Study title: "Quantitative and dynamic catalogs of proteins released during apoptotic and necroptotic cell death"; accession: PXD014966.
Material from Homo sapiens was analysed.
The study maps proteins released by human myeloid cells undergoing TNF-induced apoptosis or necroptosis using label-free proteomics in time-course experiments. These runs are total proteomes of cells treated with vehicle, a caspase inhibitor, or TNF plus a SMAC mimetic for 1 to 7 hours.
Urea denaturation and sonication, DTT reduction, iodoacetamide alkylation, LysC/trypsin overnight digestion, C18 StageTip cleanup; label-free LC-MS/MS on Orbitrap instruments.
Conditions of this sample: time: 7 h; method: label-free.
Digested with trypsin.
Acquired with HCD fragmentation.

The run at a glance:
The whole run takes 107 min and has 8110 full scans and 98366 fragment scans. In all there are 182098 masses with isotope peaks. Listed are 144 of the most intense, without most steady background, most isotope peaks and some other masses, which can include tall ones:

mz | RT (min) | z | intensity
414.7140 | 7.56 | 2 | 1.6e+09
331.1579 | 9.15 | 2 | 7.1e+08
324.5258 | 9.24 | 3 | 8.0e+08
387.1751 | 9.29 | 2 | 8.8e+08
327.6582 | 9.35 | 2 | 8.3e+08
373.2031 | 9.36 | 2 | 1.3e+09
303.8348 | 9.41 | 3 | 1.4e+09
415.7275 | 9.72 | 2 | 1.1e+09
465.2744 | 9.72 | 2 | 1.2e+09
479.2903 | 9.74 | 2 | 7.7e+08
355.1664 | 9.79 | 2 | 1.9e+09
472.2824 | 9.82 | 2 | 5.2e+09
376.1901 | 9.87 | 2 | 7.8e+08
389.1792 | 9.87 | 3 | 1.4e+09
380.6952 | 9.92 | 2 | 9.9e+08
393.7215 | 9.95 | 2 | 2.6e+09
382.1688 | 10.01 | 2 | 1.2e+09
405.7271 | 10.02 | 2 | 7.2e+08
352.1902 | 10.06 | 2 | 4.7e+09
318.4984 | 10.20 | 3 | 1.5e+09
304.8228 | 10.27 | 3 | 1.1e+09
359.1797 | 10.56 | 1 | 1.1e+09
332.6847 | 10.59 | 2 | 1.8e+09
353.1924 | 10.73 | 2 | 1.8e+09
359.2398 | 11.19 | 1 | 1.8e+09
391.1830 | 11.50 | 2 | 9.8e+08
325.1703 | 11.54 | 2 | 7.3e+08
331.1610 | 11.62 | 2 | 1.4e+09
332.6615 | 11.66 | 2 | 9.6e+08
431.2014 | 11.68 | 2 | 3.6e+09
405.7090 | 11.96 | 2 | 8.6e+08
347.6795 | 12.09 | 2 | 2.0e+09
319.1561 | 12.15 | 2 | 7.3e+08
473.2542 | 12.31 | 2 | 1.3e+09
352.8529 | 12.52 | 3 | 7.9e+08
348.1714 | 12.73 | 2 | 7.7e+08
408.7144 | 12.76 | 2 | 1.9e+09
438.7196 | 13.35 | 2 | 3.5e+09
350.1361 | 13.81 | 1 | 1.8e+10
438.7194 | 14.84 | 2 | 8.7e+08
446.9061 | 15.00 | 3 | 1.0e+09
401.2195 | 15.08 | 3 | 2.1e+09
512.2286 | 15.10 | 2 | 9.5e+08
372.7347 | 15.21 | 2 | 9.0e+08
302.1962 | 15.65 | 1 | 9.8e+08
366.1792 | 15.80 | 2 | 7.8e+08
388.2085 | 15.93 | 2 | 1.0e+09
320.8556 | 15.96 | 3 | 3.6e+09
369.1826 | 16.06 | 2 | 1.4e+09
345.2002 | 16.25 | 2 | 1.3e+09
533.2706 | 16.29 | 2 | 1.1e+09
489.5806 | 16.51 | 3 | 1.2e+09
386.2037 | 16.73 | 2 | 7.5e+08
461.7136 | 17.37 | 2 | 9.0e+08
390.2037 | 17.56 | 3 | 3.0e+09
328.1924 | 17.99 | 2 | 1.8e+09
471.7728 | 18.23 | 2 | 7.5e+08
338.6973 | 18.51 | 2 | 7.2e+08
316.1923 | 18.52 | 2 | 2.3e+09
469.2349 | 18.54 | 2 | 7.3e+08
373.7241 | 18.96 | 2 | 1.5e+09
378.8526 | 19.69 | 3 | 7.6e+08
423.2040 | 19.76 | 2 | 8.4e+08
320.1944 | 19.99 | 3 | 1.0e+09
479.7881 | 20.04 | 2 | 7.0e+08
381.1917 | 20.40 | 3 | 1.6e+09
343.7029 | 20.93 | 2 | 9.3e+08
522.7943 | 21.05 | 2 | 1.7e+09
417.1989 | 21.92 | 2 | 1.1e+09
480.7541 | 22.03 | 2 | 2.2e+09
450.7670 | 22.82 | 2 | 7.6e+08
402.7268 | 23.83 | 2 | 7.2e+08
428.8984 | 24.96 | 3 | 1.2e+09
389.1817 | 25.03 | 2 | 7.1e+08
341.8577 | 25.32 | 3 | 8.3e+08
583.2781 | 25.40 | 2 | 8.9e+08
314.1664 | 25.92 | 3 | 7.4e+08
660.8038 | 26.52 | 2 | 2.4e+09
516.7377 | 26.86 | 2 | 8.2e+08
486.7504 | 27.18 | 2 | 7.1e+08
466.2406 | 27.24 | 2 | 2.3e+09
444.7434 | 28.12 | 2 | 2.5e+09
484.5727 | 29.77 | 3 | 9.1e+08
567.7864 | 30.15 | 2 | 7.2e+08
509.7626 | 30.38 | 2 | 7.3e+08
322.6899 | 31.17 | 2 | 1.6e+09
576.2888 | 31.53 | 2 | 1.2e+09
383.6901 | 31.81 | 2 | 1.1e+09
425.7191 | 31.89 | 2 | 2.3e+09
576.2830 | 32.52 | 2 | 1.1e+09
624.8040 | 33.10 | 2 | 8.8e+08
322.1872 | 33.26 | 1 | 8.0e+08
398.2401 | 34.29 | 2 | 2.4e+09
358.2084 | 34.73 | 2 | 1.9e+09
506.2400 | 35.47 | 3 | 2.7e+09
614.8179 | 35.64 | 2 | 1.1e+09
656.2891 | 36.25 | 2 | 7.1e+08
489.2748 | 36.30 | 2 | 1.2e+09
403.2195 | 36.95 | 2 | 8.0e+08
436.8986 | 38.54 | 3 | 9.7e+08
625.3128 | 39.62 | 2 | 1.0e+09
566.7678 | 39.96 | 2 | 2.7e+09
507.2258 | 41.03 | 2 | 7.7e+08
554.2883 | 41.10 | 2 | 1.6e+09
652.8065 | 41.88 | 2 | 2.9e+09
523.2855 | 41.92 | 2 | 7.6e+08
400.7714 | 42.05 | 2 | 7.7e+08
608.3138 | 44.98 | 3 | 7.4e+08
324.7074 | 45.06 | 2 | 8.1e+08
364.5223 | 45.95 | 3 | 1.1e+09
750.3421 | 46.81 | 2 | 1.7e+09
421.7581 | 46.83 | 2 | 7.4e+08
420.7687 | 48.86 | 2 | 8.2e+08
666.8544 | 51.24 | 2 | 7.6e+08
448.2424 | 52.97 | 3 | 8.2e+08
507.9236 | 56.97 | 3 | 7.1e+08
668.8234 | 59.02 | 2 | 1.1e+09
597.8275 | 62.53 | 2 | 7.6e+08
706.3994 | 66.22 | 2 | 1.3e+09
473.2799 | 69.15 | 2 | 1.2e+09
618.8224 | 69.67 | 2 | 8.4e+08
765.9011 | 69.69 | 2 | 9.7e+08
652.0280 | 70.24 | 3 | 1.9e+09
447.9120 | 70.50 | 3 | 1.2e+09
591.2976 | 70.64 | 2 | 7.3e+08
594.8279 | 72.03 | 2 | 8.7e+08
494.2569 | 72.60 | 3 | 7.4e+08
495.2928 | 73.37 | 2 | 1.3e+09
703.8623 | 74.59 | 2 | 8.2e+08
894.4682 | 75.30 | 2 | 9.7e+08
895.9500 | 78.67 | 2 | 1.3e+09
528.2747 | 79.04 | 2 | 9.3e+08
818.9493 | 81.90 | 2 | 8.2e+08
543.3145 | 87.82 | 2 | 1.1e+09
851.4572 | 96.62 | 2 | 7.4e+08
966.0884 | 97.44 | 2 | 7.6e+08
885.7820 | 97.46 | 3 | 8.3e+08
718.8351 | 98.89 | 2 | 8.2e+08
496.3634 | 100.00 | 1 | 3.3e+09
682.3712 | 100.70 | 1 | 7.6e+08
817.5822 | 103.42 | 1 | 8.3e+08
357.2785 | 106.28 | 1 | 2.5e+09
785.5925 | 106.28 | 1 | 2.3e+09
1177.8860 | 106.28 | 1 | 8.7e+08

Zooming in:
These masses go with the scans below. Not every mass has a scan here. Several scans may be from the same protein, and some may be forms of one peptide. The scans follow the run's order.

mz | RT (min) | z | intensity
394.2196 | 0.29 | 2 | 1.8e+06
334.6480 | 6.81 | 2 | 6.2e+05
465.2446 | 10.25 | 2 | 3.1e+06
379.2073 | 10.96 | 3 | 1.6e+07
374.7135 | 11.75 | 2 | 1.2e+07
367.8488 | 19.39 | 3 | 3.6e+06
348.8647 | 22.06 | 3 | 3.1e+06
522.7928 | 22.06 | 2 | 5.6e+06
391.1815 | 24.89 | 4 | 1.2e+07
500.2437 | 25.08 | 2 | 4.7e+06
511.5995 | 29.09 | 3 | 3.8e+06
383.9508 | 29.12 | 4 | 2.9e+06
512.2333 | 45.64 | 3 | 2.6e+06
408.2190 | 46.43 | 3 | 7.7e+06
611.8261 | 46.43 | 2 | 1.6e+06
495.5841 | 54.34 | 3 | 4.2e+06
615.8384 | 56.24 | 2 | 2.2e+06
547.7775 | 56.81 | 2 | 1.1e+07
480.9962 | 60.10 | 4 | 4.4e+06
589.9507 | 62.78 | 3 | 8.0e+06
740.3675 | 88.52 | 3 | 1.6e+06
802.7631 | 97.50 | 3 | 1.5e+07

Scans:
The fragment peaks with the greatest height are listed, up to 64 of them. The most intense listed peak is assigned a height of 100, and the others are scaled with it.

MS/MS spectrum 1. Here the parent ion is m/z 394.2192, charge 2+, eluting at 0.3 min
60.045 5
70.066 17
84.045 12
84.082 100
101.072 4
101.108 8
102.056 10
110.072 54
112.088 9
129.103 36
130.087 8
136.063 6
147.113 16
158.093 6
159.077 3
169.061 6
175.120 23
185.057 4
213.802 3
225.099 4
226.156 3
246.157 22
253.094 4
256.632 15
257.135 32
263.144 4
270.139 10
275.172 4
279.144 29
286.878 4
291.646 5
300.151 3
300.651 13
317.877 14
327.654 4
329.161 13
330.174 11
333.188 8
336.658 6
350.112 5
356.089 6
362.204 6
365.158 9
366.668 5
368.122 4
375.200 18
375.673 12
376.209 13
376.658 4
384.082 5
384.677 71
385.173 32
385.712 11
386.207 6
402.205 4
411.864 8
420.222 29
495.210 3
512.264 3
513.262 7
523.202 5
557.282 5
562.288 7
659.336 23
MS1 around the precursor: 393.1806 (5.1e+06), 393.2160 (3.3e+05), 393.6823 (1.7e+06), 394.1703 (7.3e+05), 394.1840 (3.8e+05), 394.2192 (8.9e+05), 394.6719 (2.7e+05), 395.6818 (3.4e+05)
Putative IDs:
  KPATDGAK | very weak, 30%
  KPAESQK | very weak, 30%
  another sequence or form | weak, 40%
More than one sequence is compatible with the scan.
Peak assignments (first sequence): 70.066 immonium P | 84.082 immonium K-NH3 | 101.108 a1 | 129.103 y1-H2O | 130.087 y1-NH3 | 147.113 y1 | 226.156 b2 | 257.135 b5++ | 275.172 y3 | 330.174 y7++ | 385.712 parent-NH3++ | 513.262 b5 | 562.288 y6 | 659.336 y7

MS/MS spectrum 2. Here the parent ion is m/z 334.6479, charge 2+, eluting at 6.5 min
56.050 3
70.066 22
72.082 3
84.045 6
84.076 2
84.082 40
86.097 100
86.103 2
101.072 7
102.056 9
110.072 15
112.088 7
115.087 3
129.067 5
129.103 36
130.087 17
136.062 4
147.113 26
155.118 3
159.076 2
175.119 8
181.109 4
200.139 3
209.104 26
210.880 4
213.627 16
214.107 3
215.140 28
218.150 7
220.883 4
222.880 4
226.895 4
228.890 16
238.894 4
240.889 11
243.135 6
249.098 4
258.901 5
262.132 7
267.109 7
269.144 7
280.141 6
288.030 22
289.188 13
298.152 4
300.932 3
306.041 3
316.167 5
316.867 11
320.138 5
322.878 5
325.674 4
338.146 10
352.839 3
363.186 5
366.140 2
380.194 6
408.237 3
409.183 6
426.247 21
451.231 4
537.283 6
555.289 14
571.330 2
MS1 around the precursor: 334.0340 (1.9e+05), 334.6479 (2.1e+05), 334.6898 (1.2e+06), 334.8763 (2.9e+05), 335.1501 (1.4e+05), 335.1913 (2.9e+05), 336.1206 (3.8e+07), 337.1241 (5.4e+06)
Putative IDs: unknown

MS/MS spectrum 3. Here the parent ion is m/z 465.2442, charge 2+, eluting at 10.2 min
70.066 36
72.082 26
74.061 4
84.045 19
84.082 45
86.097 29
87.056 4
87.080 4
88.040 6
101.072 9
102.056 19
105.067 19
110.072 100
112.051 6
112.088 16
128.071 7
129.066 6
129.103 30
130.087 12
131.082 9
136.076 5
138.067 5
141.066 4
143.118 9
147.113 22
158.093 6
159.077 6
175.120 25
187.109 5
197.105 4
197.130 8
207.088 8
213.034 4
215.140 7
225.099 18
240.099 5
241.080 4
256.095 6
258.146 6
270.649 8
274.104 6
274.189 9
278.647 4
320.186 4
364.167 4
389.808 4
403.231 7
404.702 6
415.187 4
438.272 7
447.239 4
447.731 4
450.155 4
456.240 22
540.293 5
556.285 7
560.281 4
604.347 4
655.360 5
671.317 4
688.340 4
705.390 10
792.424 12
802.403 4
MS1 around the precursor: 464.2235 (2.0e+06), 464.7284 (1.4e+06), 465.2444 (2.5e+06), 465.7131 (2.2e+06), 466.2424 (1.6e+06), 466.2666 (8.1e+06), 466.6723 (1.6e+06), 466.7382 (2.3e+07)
Putative IDs:
  HSTTLTNR | very strong, 99%
Protein: DNA-binding protein RFXANK (RFXANK, O14593)
Peak assignments: 74.061 immonium T | 86.097 immonium L/I | 87.056 immonium N | 110.072 immonium H | 112.088 immonium R-NH3 | 158.093 y1-NH3 | 175.120 y1 | 197.105 a2 | 207.088 b2-H2O | 225.099 b2 | 456.240 parent-H2O++ | 604.347 y5 | 705.390 y6 | 792.424 y7

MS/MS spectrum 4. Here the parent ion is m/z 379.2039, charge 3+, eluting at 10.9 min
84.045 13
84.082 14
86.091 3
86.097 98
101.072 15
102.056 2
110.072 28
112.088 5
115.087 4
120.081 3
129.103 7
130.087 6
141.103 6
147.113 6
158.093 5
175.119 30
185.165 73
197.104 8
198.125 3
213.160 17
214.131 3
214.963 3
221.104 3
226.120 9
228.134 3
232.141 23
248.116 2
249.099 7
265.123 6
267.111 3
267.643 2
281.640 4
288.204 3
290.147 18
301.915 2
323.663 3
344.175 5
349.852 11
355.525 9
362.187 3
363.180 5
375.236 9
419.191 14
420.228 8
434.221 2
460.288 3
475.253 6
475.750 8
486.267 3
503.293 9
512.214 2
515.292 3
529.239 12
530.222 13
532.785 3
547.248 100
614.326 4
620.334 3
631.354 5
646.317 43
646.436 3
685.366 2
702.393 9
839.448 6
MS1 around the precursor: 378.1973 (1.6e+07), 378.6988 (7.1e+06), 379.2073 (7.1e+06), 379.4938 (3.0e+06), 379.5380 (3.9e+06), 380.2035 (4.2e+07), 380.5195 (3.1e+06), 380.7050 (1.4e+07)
Putative IDs:
  APQHAQQSIR | very strong, 99%
Protein: Cyclin-A2 (CCNA2, P20248)
Peak assignments: 84.045 immonium Q-NH3 | 86.097 immonium L/I | 101.072 immonium Q | 110.072 immonium H | 112.088 immonium R-NH3 | 141.103 a2 | 158.093 y1-NH3 | 175.119 y1 | 288.204 y2 | 355.525 y9+++ | 363.180 int. PQH | 375.236 y3 | 420.228 y7++ | 434.221 b4 | 475.253 y8-H2O++ | 475.750 y8-NH3++ | 486.267 y4-NH3 | 503.293 y4 | 532.785 y9++ | 614.326 y5-NH3 | 631.354 y5 | 685.366 y6-NH3 | 702.393 y6 | 839.448 y7

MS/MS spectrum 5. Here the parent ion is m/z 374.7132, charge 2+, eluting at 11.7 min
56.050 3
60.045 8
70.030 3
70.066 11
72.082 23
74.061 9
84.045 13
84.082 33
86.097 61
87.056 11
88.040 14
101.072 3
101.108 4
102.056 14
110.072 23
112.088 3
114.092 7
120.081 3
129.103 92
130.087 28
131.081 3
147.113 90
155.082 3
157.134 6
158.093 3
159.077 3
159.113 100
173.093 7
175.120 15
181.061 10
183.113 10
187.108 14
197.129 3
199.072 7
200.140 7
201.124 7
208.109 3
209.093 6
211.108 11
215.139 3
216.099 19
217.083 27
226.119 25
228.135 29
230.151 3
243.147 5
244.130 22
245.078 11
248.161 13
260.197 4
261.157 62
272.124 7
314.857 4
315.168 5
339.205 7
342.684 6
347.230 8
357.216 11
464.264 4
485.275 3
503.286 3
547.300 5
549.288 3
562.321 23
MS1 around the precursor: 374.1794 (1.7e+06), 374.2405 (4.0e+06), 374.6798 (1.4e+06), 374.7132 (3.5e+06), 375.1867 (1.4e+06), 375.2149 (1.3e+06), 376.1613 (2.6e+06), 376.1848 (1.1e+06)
Putative IDs:
  SVSQVTK | strong, 90%
Protein: Targeting protein for Xklp2 (TPX2, Q9ULW0)
Peak assignments: 60.045 a1 | 72.082 immonium V | 74.061 immonium T | 84.045 immonium Q-NH3 | 84.082 immonium K-NH3 | 101.072 immonium Q | 101.108 immonium K | 129.103 y1-H2O | 130.087 y1-NH3 | 147.113 y1 | 159.113 a2 | 187.108 b2 | 230.151 y2-H2O | 248.161 y2 | 315.168 int. VSQ | 347.230 y3 | 562.321 y5

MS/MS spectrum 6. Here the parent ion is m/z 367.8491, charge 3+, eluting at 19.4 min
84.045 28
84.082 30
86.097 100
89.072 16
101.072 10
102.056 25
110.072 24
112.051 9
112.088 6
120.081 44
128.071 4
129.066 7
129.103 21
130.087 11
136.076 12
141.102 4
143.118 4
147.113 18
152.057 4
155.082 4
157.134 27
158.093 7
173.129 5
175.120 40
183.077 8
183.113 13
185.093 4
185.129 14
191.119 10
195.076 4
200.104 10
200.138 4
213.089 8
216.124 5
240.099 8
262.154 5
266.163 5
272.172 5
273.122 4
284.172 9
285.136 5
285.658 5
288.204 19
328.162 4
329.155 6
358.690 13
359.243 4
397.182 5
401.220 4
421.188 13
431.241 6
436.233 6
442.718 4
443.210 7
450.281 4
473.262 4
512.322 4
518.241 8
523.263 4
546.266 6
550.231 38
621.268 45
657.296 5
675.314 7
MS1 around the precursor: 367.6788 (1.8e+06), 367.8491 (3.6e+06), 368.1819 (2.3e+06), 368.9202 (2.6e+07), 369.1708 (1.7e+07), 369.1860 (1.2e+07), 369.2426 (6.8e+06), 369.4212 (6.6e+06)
Putative IDs:
  AQQVEDFHK | very strong, 99%
Protein: Targeting protein for Xklp2 (TPX2, Q9ULW0)
Peak assignments: 84.045 immonium E-H2O | 84.082 immonium K-NH3 | 101.072 immonium Q | 102.056 immonium E | 110.072 immonium H | 120.081 immonium F | 129.103 y1-H2O | 130.087 y1-NH3 | 147.113 y1 | 183.077 b2-NH3 | 200.104 b2 | 216.124 y3++ | 266.163 y2-H2O | 284.172 y2 | 328.162 b3 | 329.155 y5-H2O++ | 431.241 y3 | 442.718 y7-H2O++ | 443.210 y7-NH3++ | 546.266 y4 | 657.296 y5-H2O | 675.314 y5

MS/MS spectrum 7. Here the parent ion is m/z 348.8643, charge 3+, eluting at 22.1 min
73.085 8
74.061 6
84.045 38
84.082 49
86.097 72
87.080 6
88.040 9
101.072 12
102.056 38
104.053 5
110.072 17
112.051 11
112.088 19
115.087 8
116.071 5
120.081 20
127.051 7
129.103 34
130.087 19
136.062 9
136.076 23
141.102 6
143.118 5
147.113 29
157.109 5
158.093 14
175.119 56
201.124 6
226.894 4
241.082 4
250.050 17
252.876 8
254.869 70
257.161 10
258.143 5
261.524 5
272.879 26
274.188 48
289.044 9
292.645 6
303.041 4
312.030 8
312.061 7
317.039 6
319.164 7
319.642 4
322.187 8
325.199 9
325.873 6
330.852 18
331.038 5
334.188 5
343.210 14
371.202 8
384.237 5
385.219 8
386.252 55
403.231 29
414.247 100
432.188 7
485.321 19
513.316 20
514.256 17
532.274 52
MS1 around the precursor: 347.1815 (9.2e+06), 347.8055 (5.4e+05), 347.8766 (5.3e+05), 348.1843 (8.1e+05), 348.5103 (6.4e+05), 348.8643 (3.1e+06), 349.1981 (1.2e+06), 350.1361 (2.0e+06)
Putative IDs:
  RVSAVEEVR | very strong, 99%
Protein: ADP-ribosylation factor-binding protein GGA2 (GGA2, Q9UJY4)
Peak assignments: 84.045 immonium E-H2O | 102.056 immonium E | 112.088 immonium R-NH3 | 157.109 y1-H2O | 158.093 y1-NH3 | 175.119 y1 | 257.161 b5++ | 258.143 int. VSA | 274.188 y2 | 325.199 b3-H2O | 343.210 b3 | 385.219 y3-H2O | 386.252 a4 | 403.231 y3 | 414.247 b4 | 485.321 a5 | 513.316 b5 | 532.274 y4

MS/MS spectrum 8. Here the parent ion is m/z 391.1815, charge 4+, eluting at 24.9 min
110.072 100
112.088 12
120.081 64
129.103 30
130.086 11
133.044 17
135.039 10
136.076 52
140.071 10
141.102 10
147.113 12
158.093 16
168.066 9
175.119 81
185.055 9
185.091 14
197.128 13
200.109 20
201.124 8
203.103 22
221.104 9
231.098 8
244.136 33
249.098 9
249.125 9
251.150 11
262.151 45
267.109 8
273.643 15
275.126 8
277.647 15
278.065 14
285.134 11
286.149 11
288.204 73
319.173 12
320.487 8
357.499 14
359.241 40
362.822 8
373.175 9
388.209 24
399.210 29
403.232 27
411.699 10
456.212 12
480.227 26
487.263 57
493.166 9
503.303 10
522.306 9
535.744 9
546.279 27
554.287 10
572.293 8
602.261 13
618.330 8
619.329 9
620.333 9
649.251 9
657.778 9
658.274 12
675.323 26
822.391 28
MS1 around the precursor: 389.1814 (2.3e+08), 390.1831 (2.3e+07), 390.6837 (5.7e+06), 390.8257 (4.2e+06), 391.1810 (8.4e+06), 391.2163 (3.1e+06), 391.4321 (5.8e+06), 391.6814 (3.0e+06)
Putative IDs:
  KTEDEHFEFHSR | very strong, 99%
Protein: Targeting protein for Xklp2 (TPX2, Q9ULW0)
Peak assignments: 110.072 immonium H | 112.088 immonium R-NH3 | 120.081 immonium F | 158.093 y1-NH3 | 175.119 y1 | 200.109 y3++ | 203.103 int. TE-CO | 231.098 int. TE | 249.098 int. EH-H2O | 262.151 y2 | 267.109 int. EH | 273.643 y4++ | 285.134 int. HF | 320.487 y7+++ | 399.210 y3 | 411.699 y6++ | 456.212 b4-H2O | 480.227 y7++ | 535.744 y8-H2O++ | 546.279 y4 | 602.261 y9++ | 657.778 y10-H2O++ | 658.274 y10-NH3++ | 675.323 y5 | 822.391 y6

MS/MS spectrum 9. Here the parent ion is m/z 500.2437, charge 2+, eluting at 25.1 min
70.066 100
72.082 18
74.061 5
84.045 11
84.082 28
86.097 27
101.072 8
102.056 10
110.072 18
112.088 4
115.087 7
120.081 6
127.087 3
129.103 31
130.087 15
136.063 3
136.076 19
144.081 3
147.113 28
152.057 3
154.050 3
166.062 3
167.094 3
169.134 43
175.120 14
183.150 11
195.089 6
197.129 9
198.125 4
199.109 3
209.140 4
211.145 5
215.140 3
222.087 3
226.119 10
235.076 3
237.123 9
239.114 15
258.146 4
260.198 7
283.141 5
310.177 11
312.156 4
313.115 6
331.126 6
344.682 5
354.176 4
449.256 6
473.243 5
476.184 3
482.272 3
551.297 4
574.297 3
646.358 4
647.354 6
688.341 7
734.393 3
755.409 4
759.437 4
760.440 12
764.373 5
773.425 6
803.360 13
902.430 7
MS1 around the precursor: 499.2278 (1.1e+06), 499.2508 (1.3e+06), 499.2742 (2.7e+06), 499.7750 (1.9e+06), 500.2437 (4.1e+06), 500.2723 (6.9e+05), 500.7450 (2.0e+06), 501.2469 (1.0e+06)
Putative IDs:
  PVDNTYYK | very strong, 99%
Protein: Targeting protein for Xklp2 (TPX2, Q9ULW0)
Peak assignments: 70.066 immonium P | 72.082 immonium V | 74.061 immonium T | 84.082 immonium K-NH3 | 129.103 y1-H2O | 130.087 y1-NH3 | 136.076 immonium Y | 147.113 y1 | 169.134 a2 | 197.129 b2 | 310.177 y2 | 312.156 b3 | 313.115 int. DNT-H2O | 331.126 int. DNT | 473.243 y3 | 803.360 y6 | 902.430 y7

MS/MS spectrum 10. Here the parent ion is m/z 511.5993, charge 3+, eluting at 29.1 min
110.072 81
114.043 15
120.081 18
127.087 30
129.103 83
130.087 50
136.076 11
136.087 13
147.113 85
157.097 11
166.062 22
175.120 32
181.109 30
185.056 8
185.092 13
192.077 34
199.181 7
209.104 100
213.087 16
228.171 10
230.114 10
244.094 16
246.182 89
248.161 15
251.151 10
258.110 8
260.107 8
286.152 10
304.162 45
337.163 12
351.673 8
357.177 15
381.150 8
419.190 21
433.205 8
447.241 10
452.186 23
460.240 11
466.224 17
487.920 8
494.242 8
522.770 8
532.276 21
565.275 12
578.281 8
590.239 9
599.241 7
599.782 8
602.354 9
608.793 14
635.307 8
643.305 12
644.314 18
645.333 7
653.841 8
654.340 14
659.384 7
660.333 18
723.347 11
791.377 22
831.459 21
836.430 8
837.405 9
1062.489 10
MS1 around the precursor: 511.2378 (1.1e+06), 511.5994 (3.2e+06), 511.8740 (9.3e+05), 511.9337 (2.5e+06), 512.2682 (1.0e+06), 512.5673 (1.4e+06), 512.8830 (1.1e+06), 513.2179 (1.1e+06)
Putative IDs:
  AHQDIHTQLQDVK | very strong, 99%
Protein: Golgi integral membrane protein 4 (GOLIM4, O00461)
Peak assignments: 110.072 immonium H | 129.103 y1-H2O | 130.087 y1-NH3 | 147.113 y1 | 181.109 y3++ | 209.104 b2 | 228.171 y2-H2O | 230.114 int. TQ | 244.094 int. QD | 246.182 y2 | 251.151 int. IH | 337.163 b3 | 351.673 b6++ | 357.177 int. QDI | 381.150 int. HQD | 452.186 b4 | 466.224 b8++ | 487.920 y12+++ | 522.770 b9++ | 565.275 b5 | 578.281 b10-NH3++ | 602.354 y5 | 635.307 b11-H2O++ | 644.314 b11++ | 653.841 y11-H2O++ | 654.340 y11-NH3++ | 831.459 y7

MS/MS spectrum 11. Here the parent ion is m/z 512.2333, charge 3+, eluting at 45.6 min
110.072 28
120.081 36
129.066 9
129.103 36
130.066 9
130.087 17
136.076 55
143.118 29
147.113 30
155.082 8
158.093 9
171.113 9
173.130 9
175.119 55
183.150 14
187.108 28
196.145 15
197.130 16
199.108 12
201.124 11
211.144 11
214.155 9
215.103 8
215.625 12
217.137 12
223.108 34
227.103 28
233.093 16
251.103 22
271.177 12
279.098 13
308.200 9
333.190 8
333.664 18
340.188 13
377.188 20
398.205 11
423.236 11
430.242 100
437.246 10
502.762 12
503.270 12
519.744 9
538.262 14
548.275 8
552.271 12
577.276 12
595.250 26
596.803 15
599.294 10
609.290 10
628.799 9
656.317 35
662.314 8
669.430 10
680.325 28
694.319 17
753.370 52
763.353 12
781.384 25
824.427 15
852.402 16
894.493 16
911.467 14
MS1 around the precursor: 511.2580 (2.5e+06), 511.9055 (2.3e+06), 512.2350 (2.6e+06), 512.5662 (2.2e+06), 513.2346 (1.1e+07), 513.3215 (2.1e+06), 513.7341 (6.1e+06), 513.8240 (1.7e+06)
Putative IDs:
  YDPPLEDGAM(ox)PSAR | strong, 90%
Protein: F-actin-capping protein subunit beta (CAPZB, P47756)
Peak assignments: 136.076 immonium Y | 158.093 y1-NH3 | 175.119 y1 | 215.625 y4++ | 251.103 a2 | 279.098 b2 | 308.200 int. PPL | 333.190 y3 | 340.188 int. PLE | 430.242 y4 | 552.271 int. PPLED | 577.276 y5 | 596.803 y12-CH4SO++ | 609.290 int. PPLEDG | 628.799 y12++

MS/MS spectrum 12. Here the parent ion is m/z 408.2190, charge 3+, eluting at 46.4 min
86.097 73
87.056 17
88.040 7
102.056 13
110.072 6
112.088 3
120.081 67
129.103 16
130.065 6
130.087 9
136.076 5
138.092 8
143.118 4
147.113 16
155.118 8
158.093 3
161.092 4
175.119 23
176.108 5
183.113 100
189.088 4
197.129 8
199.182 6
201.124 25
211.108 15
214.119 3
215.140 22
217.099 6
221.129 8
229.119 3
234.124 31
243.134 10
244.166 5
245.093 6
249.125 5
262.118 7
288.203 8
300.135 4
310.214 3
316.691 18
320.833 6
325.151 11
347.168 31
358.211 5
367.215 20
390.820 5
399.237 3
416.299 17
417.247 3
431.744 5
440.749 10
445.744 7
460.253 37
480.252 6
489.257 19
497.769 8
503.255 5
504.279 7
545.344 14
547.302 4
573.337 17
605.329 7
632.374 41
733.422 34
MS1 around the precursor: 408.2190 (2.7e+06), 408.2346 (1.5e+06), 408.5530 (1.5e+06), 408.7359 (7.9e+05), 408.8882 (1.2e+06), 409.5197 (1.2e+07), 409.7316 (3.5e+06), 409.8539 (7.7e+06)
Putative IDs:
  EVNFTSELRK | very strong, 99%
Protein: Targeting protein for Xklp2 (TPX2, Q9ULW0)
Peak assignments: 86.097 immonium L/I | 87.056 immonium N | 102.056 a1 | 112.088 immonium R-NH3 | 120.081 immonium F | 129.103 y1-H2O | 130.087 y1-NH3 | 147.113 y1 | 161.092 int. TS-CO | 189.088 int. TS | 201.124 a2 | 211.108 b2-H2O | 214.119 int. VN | 215.140 int. EL-CO | 221.129 int. FT-CO | 229.119 b2 | 234.124 int. NF-CO | 243.134 int. EL | 249.125 int. FT | 262.118 int. NF | 316.691 y5++ | 325.151 b3-H2O | 358.211 y6-H2O++ | 367.215 y6++ | 399.237 int. ELR | 416.299 y3 | 431.744 y7-H2O++ | 440.749 y7++ | 489.257 y8-NH3++ | 497.769 y8++ | 545.344 y4 | 547.302 y9++ | 632.374 y5 | 733.422 y6

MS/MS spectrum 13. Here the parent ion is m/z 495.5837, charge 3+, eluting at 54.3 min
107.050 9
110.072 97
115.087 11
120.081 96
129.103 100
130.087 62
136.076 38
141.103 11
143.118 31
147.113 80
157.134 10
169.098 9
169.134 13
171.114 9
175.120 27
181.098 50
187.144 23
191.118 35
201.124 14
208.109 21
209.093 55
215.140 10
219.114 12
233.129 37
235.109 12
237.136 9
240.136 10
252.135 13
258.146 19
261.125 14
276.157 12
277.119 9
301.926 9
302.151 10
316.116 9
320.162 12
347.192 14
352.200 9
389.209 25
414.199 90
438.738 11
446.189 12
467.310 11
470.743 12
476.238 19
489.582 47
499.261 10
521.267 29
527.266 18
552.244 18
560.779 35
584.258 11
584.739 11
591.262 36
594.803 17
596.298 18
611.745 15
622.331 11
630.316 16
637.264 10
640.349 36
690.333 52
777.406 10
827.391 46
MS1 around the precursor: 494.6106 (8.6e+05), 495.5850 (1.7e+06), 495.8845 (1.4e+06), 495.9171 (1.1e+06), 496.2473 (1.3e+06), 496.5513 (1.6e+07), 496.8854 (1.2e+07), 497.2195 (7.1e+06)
Putative IDs:
  QPAFTIHVDEAEK | very strong, 99%
Protein: Cyclin-A2 (CCNA2, P20248)
Peak assignments: 110.072 immonium H | 120.081 immonium F | 129.103 y1-H2O | 130.087 y1-NH3 | 141.103 int. PA-CO | 147.113 y1 | 169.098 int. PA | 187.144 int. TI-CO | 191.118 int. AF-CO | 208.109 b2-H2O | 209.093 b2-NH3 | 215.140 int. TI | 219.114 int. AF | 237.136 int. HV | 258.146 y2-H2O | 276.157 y2 | 302.151 int. AFT-H2O | 316.116 int. DEA | 320.162 int. AFT | 347.192 y3 | 352.200 int. TIH | 389.209 b7-H2O++ | 414.199 y7++ | 438.738 b8-H2O++ | 470.743 y8++ | 476.238 y4 | 489.582 parent-H2O+++ | 521.267 y9++ | 527.266 b5-H2O | 560.779 b10-H2O++ | 591.262 y5 | 594.803 y10++ | 596.298 b11-H2O++ | 630.316 y11++ | 640.349 b6-H2O | 690.333 y6 | 777.406 b7-H2O | 827.391 y7

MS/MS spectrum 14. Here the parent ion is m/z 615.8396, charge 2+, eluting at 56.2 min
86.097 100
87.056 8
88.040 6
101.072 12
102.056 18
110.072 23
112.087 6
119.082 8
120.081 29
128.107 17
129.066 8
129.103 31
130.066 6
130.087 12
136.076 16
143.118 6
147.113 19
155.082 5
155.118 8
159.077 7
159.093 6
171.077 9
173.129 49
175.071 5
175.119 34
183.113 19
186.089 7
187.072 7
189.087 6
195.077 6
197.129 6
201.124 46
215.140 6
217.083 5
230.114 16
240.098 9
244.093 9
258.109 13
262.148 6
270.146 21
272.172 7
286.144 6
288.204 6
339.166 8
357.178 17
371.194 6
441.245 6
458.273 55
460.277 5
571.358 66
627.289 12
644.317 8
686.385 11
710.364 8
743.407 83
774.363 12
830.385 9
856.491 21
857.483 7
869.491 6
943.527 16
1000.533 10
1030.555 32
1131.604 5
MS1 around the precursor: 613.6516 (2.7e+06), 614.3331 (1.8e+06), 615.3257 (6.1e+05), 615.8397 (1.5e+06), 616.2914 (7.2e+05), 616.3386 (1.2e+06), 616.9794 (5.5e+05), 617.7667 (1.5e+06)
Putative IDs:
  VTSSLGDIPVSR | very strong, 99%
Protein: ADP-ribosylation factor-binding protein GGA2 (GGA2, Q9UJY4)
Peak assignments: 86.097 immonium L/I | 88.040 immonium D | 112.087 immonium R-NH3 | 171.077 int. TS-H2O | 173.129 a2 | 175.071 int. SS | 175.119 y1 | 183.113 b2-H2O | 189.087 int. TS | 197.129 int. PV | 201.124 b2 | 262.148 y2 | 270.146 b3-H2O | 357.178 b4-H2O | 441.245 y4-NH3 | 458.273 y4 | 571.358 y5 | 686.385 y6 | 743.407 y7 | 856.491 y8 | 943.527 y9 | 1030.555 y10 | 1131.604 y11

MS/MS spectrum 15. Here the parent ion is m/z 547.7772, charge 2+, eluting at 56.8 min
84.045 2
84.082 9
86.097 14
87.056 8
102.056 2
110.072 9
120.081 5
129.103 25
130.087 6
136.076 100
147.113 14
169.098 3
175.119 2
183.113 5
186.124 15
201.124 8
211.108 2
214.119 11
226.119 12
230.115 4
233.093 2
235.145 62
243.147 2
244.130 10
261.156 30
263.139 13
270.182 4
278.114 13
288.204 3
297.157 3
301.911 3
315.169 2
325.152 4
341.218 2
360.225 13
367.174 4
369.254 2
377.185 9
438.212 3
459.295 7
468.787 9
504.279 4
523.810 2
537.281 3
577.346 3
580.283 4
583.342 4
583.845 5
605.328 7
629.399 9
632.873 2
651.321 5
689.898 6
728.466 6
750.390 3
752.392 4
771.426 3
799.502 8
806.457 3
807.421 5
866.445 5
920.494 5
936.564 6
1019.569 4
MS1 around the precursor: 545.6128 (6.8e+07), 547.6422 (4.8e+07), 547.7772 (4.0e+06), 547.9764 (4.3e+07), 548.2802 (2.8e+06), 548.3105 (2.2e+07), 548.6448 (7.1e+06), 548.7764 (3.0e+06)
Relative to scan 12, this peptide measures about 128.10 Da lighter. Shifted by that mass: scan 12's y3 to 288.204 (y2 here), y5 to 504.279 (y4 here), y6 to 605.328 (y5 here).
Putative IDs:
  EVNFTSELR | strong, 90%
Protein: Targeting protein for Xklp2 (TPX2, Q9ULW0)
Peak assignments: 84.045 immonium E-H2O | 86.097 immonium L/I | 87.056 immonium N | 102.056 a1 | 120.081 immonium F | 175.119 y1 | 201.124 a2 | 211.108 b2-H2O | 244.130 y4-NH3++ | 288.204 y2 | 315.169 a3 | 325.152 b3-H2O | 504.279 y4 | 605.328 y5 | 752.392 y6 | 866.445 y7

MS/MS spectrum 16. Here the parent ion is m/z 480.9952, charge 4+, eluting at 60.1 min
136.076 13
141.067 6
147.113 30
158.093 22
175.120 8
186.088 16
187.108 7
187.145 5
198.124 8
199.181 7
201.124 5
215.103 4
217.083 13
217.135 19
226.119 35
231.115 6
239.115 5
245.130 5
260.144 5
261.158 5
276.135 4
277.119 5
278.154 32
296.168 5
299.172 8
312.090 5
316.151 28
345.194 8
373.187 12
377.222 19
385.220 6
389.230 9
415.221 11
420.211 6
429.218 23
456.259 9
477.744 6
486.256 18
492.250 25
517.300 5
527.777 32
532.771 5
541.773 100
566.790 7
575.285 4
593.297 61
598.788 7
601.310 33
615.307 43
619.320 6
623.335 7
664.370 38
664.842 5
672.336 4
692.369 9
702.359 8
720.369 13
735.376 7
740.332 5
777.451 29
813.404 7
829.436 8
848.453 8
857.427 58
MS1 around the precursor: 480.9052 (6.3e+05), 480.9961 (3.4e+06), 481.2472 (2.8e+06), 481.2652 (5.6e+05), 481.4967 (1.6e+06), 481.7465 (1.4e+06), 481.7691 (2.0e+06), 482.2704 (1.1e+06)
Putative IDs: no confident match

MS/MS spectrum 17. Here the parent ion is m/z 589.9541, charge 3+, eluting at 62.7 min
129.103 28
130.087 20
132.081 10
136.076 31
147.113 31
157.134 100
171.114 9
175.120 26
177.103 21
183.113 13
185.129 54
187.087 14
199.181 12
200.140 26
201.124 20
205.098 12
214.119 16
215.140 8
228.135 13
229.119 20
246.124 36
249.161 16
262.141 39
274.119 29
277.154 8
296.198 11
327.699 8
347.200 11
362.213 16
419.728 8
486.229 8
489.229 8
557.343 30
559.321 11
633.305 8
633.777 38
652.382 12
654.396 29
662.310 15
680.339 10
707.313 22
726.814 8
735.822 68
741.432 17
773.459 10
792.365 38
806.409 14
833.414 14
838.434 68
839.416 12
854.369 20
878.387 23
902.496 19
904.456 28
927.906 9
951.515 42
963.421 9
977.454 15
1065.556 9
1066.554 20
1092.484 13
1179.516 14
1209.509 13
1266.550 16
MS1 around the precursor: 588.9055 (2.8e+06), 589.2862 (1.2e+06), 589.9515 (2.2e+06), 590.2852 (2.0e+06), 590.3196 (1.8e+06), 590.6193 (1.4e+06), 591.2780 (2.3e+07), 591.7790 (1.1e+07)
Putative IDs:
  ALLGFSSDVTDREDDK | very strong, 99%
Protein: Striatin (STRN, O43815)
Peak assignments: 129.103 y1-H2O | 130.087 y1-NH3 | 147.113 y1 | 157.134 a2 | 185.129 b2 | 262.141 y2 | 489.229 y8++ | 633.777 y11++ | 662.310 y5 | 707.313 y12++ | 726.814 y13-H2O++ | 735.822 y13++ | 792.365 y14++ | 878.387 y7 | 977.454 y8 | 1092.484 y9 | 1179.516 y10 | 1266.550 y11

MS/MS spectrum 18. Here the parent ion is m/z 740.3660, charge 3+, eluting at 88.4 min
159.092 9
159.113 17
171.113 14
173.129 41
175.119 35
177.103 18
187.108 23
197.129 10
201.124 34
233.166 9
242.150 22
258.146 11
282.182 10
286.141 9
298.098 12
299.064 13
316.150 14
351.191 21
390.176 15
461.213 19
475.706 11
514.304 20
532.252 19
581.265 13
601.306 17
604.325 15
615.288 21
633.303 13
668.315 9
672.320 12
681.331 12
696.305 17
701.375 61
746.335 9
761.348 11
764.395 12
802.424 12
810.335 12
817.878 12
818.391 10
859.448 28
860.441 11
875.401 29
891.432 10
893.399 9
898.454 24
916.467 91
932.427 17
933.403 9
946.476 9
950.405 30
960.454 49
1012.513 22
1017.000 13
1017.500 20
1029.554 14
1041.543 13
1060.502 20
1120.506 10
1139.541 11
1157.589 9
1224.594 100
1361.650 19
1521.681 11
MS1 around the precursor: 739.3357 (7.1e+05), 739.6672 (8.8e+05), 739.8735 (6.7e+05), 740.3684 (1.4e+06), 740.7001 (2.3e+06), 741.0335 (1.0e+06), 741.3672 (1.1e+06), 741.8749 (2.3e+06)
Putative IDs:
  VSLGIDIC(cam)HPDTFSYPIER | very strong, 99%
Protein: Actin-like protein 8 (ACTL8, Q9H568)
Peak assignments: 159.113 a2 | 175.119 y1 | 187.108 b2 | 258.146 int. SLG | 282.182 b3-H2O | 286.141 int. GID | 514.304 y4 | 672.320 y11-H2O++ | 681.331 y11++ | 761.348 y12++ | 764.395 y6 | 875.401 y14++ | 960.454 y16++ | 1012.513 y8 | 1017.000 y17++ | 1017.500 y17++ 13C | 1224.594 y10 | 1361.650 y11 | 1521.681 y12

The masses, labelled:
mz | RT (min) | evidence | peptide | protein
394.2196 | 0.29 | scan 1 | KPATDGAK (only a guess) | -
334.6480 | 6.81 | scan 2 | not assigned | -
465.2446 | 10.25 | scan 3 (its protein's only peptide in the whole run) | HSTTLTNR | RFXANK (rests on one peptide)
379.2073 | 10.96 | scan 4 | APQHAQQSIR | CCNA2
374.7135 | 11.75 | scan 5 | SVSQVTK | TPX2
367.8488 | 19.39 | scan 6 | AQQVEDFHK | TPX2
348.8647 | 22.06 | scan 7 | RVSAVEEVR | GGA2
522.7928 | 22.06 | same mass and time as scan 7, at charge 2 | RVSAVEEVR | GGA2
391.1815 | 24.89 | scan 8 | KTEDEHFEFHSR | TPX2
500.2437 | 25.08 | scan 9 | PVDNTYYK | TPX2
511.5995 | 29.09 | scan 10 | AHQDIHTQLQDVK | GOLIM4
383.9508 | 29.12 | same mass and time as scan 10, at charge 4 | AHQDIHTQLQDVK | GOLIM4
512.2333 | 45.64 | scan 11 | YDPPLEDGAM(ox)PSAR | CAPZB
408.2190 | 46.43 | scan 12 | EVNFTSELRK | TPX2
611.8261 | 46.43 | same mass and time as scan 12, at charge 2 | EVNFTSELRK | TPX2
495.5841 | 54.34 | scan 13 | QPAFTIHVDEAEK | CCNA2
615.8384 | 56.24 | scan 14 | VTSSLGDIPVSR | GGA2
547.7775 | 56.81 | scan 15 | EVNFTSELR | TPX2
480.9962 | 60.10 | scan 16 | not assigned | -
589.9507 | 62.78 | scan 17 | ALLGFSSDVTDREDDK | STRN
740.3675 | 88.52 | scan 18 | VSLGIDIC(cam)HPDTFSYPIER | ACTL8
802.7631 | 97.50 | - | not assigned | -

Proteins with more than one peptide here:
- Scans 4 and 13: 2 peptides of Cyclin-A2 (CCNA2, P20248). These scans cover residues 96-108 and 401-410 of its 432 residues.
- Scans 5, 6, 8, 9, 12 and 15: 6 peptides of Targeting protein for Xklp2 (TPX2, Q9ULW0). These scans cover residues 76-83, 250-256, 280-289, 328-336 and 449-460 of its 747 residues.
- Scans 7 and 14: 2 peptides of ADP-ribosylation factor-binding protein GGA2 (GGA2, Q9UJY4). These scans cover residues 231-239 and 324-335 of its 613 residues.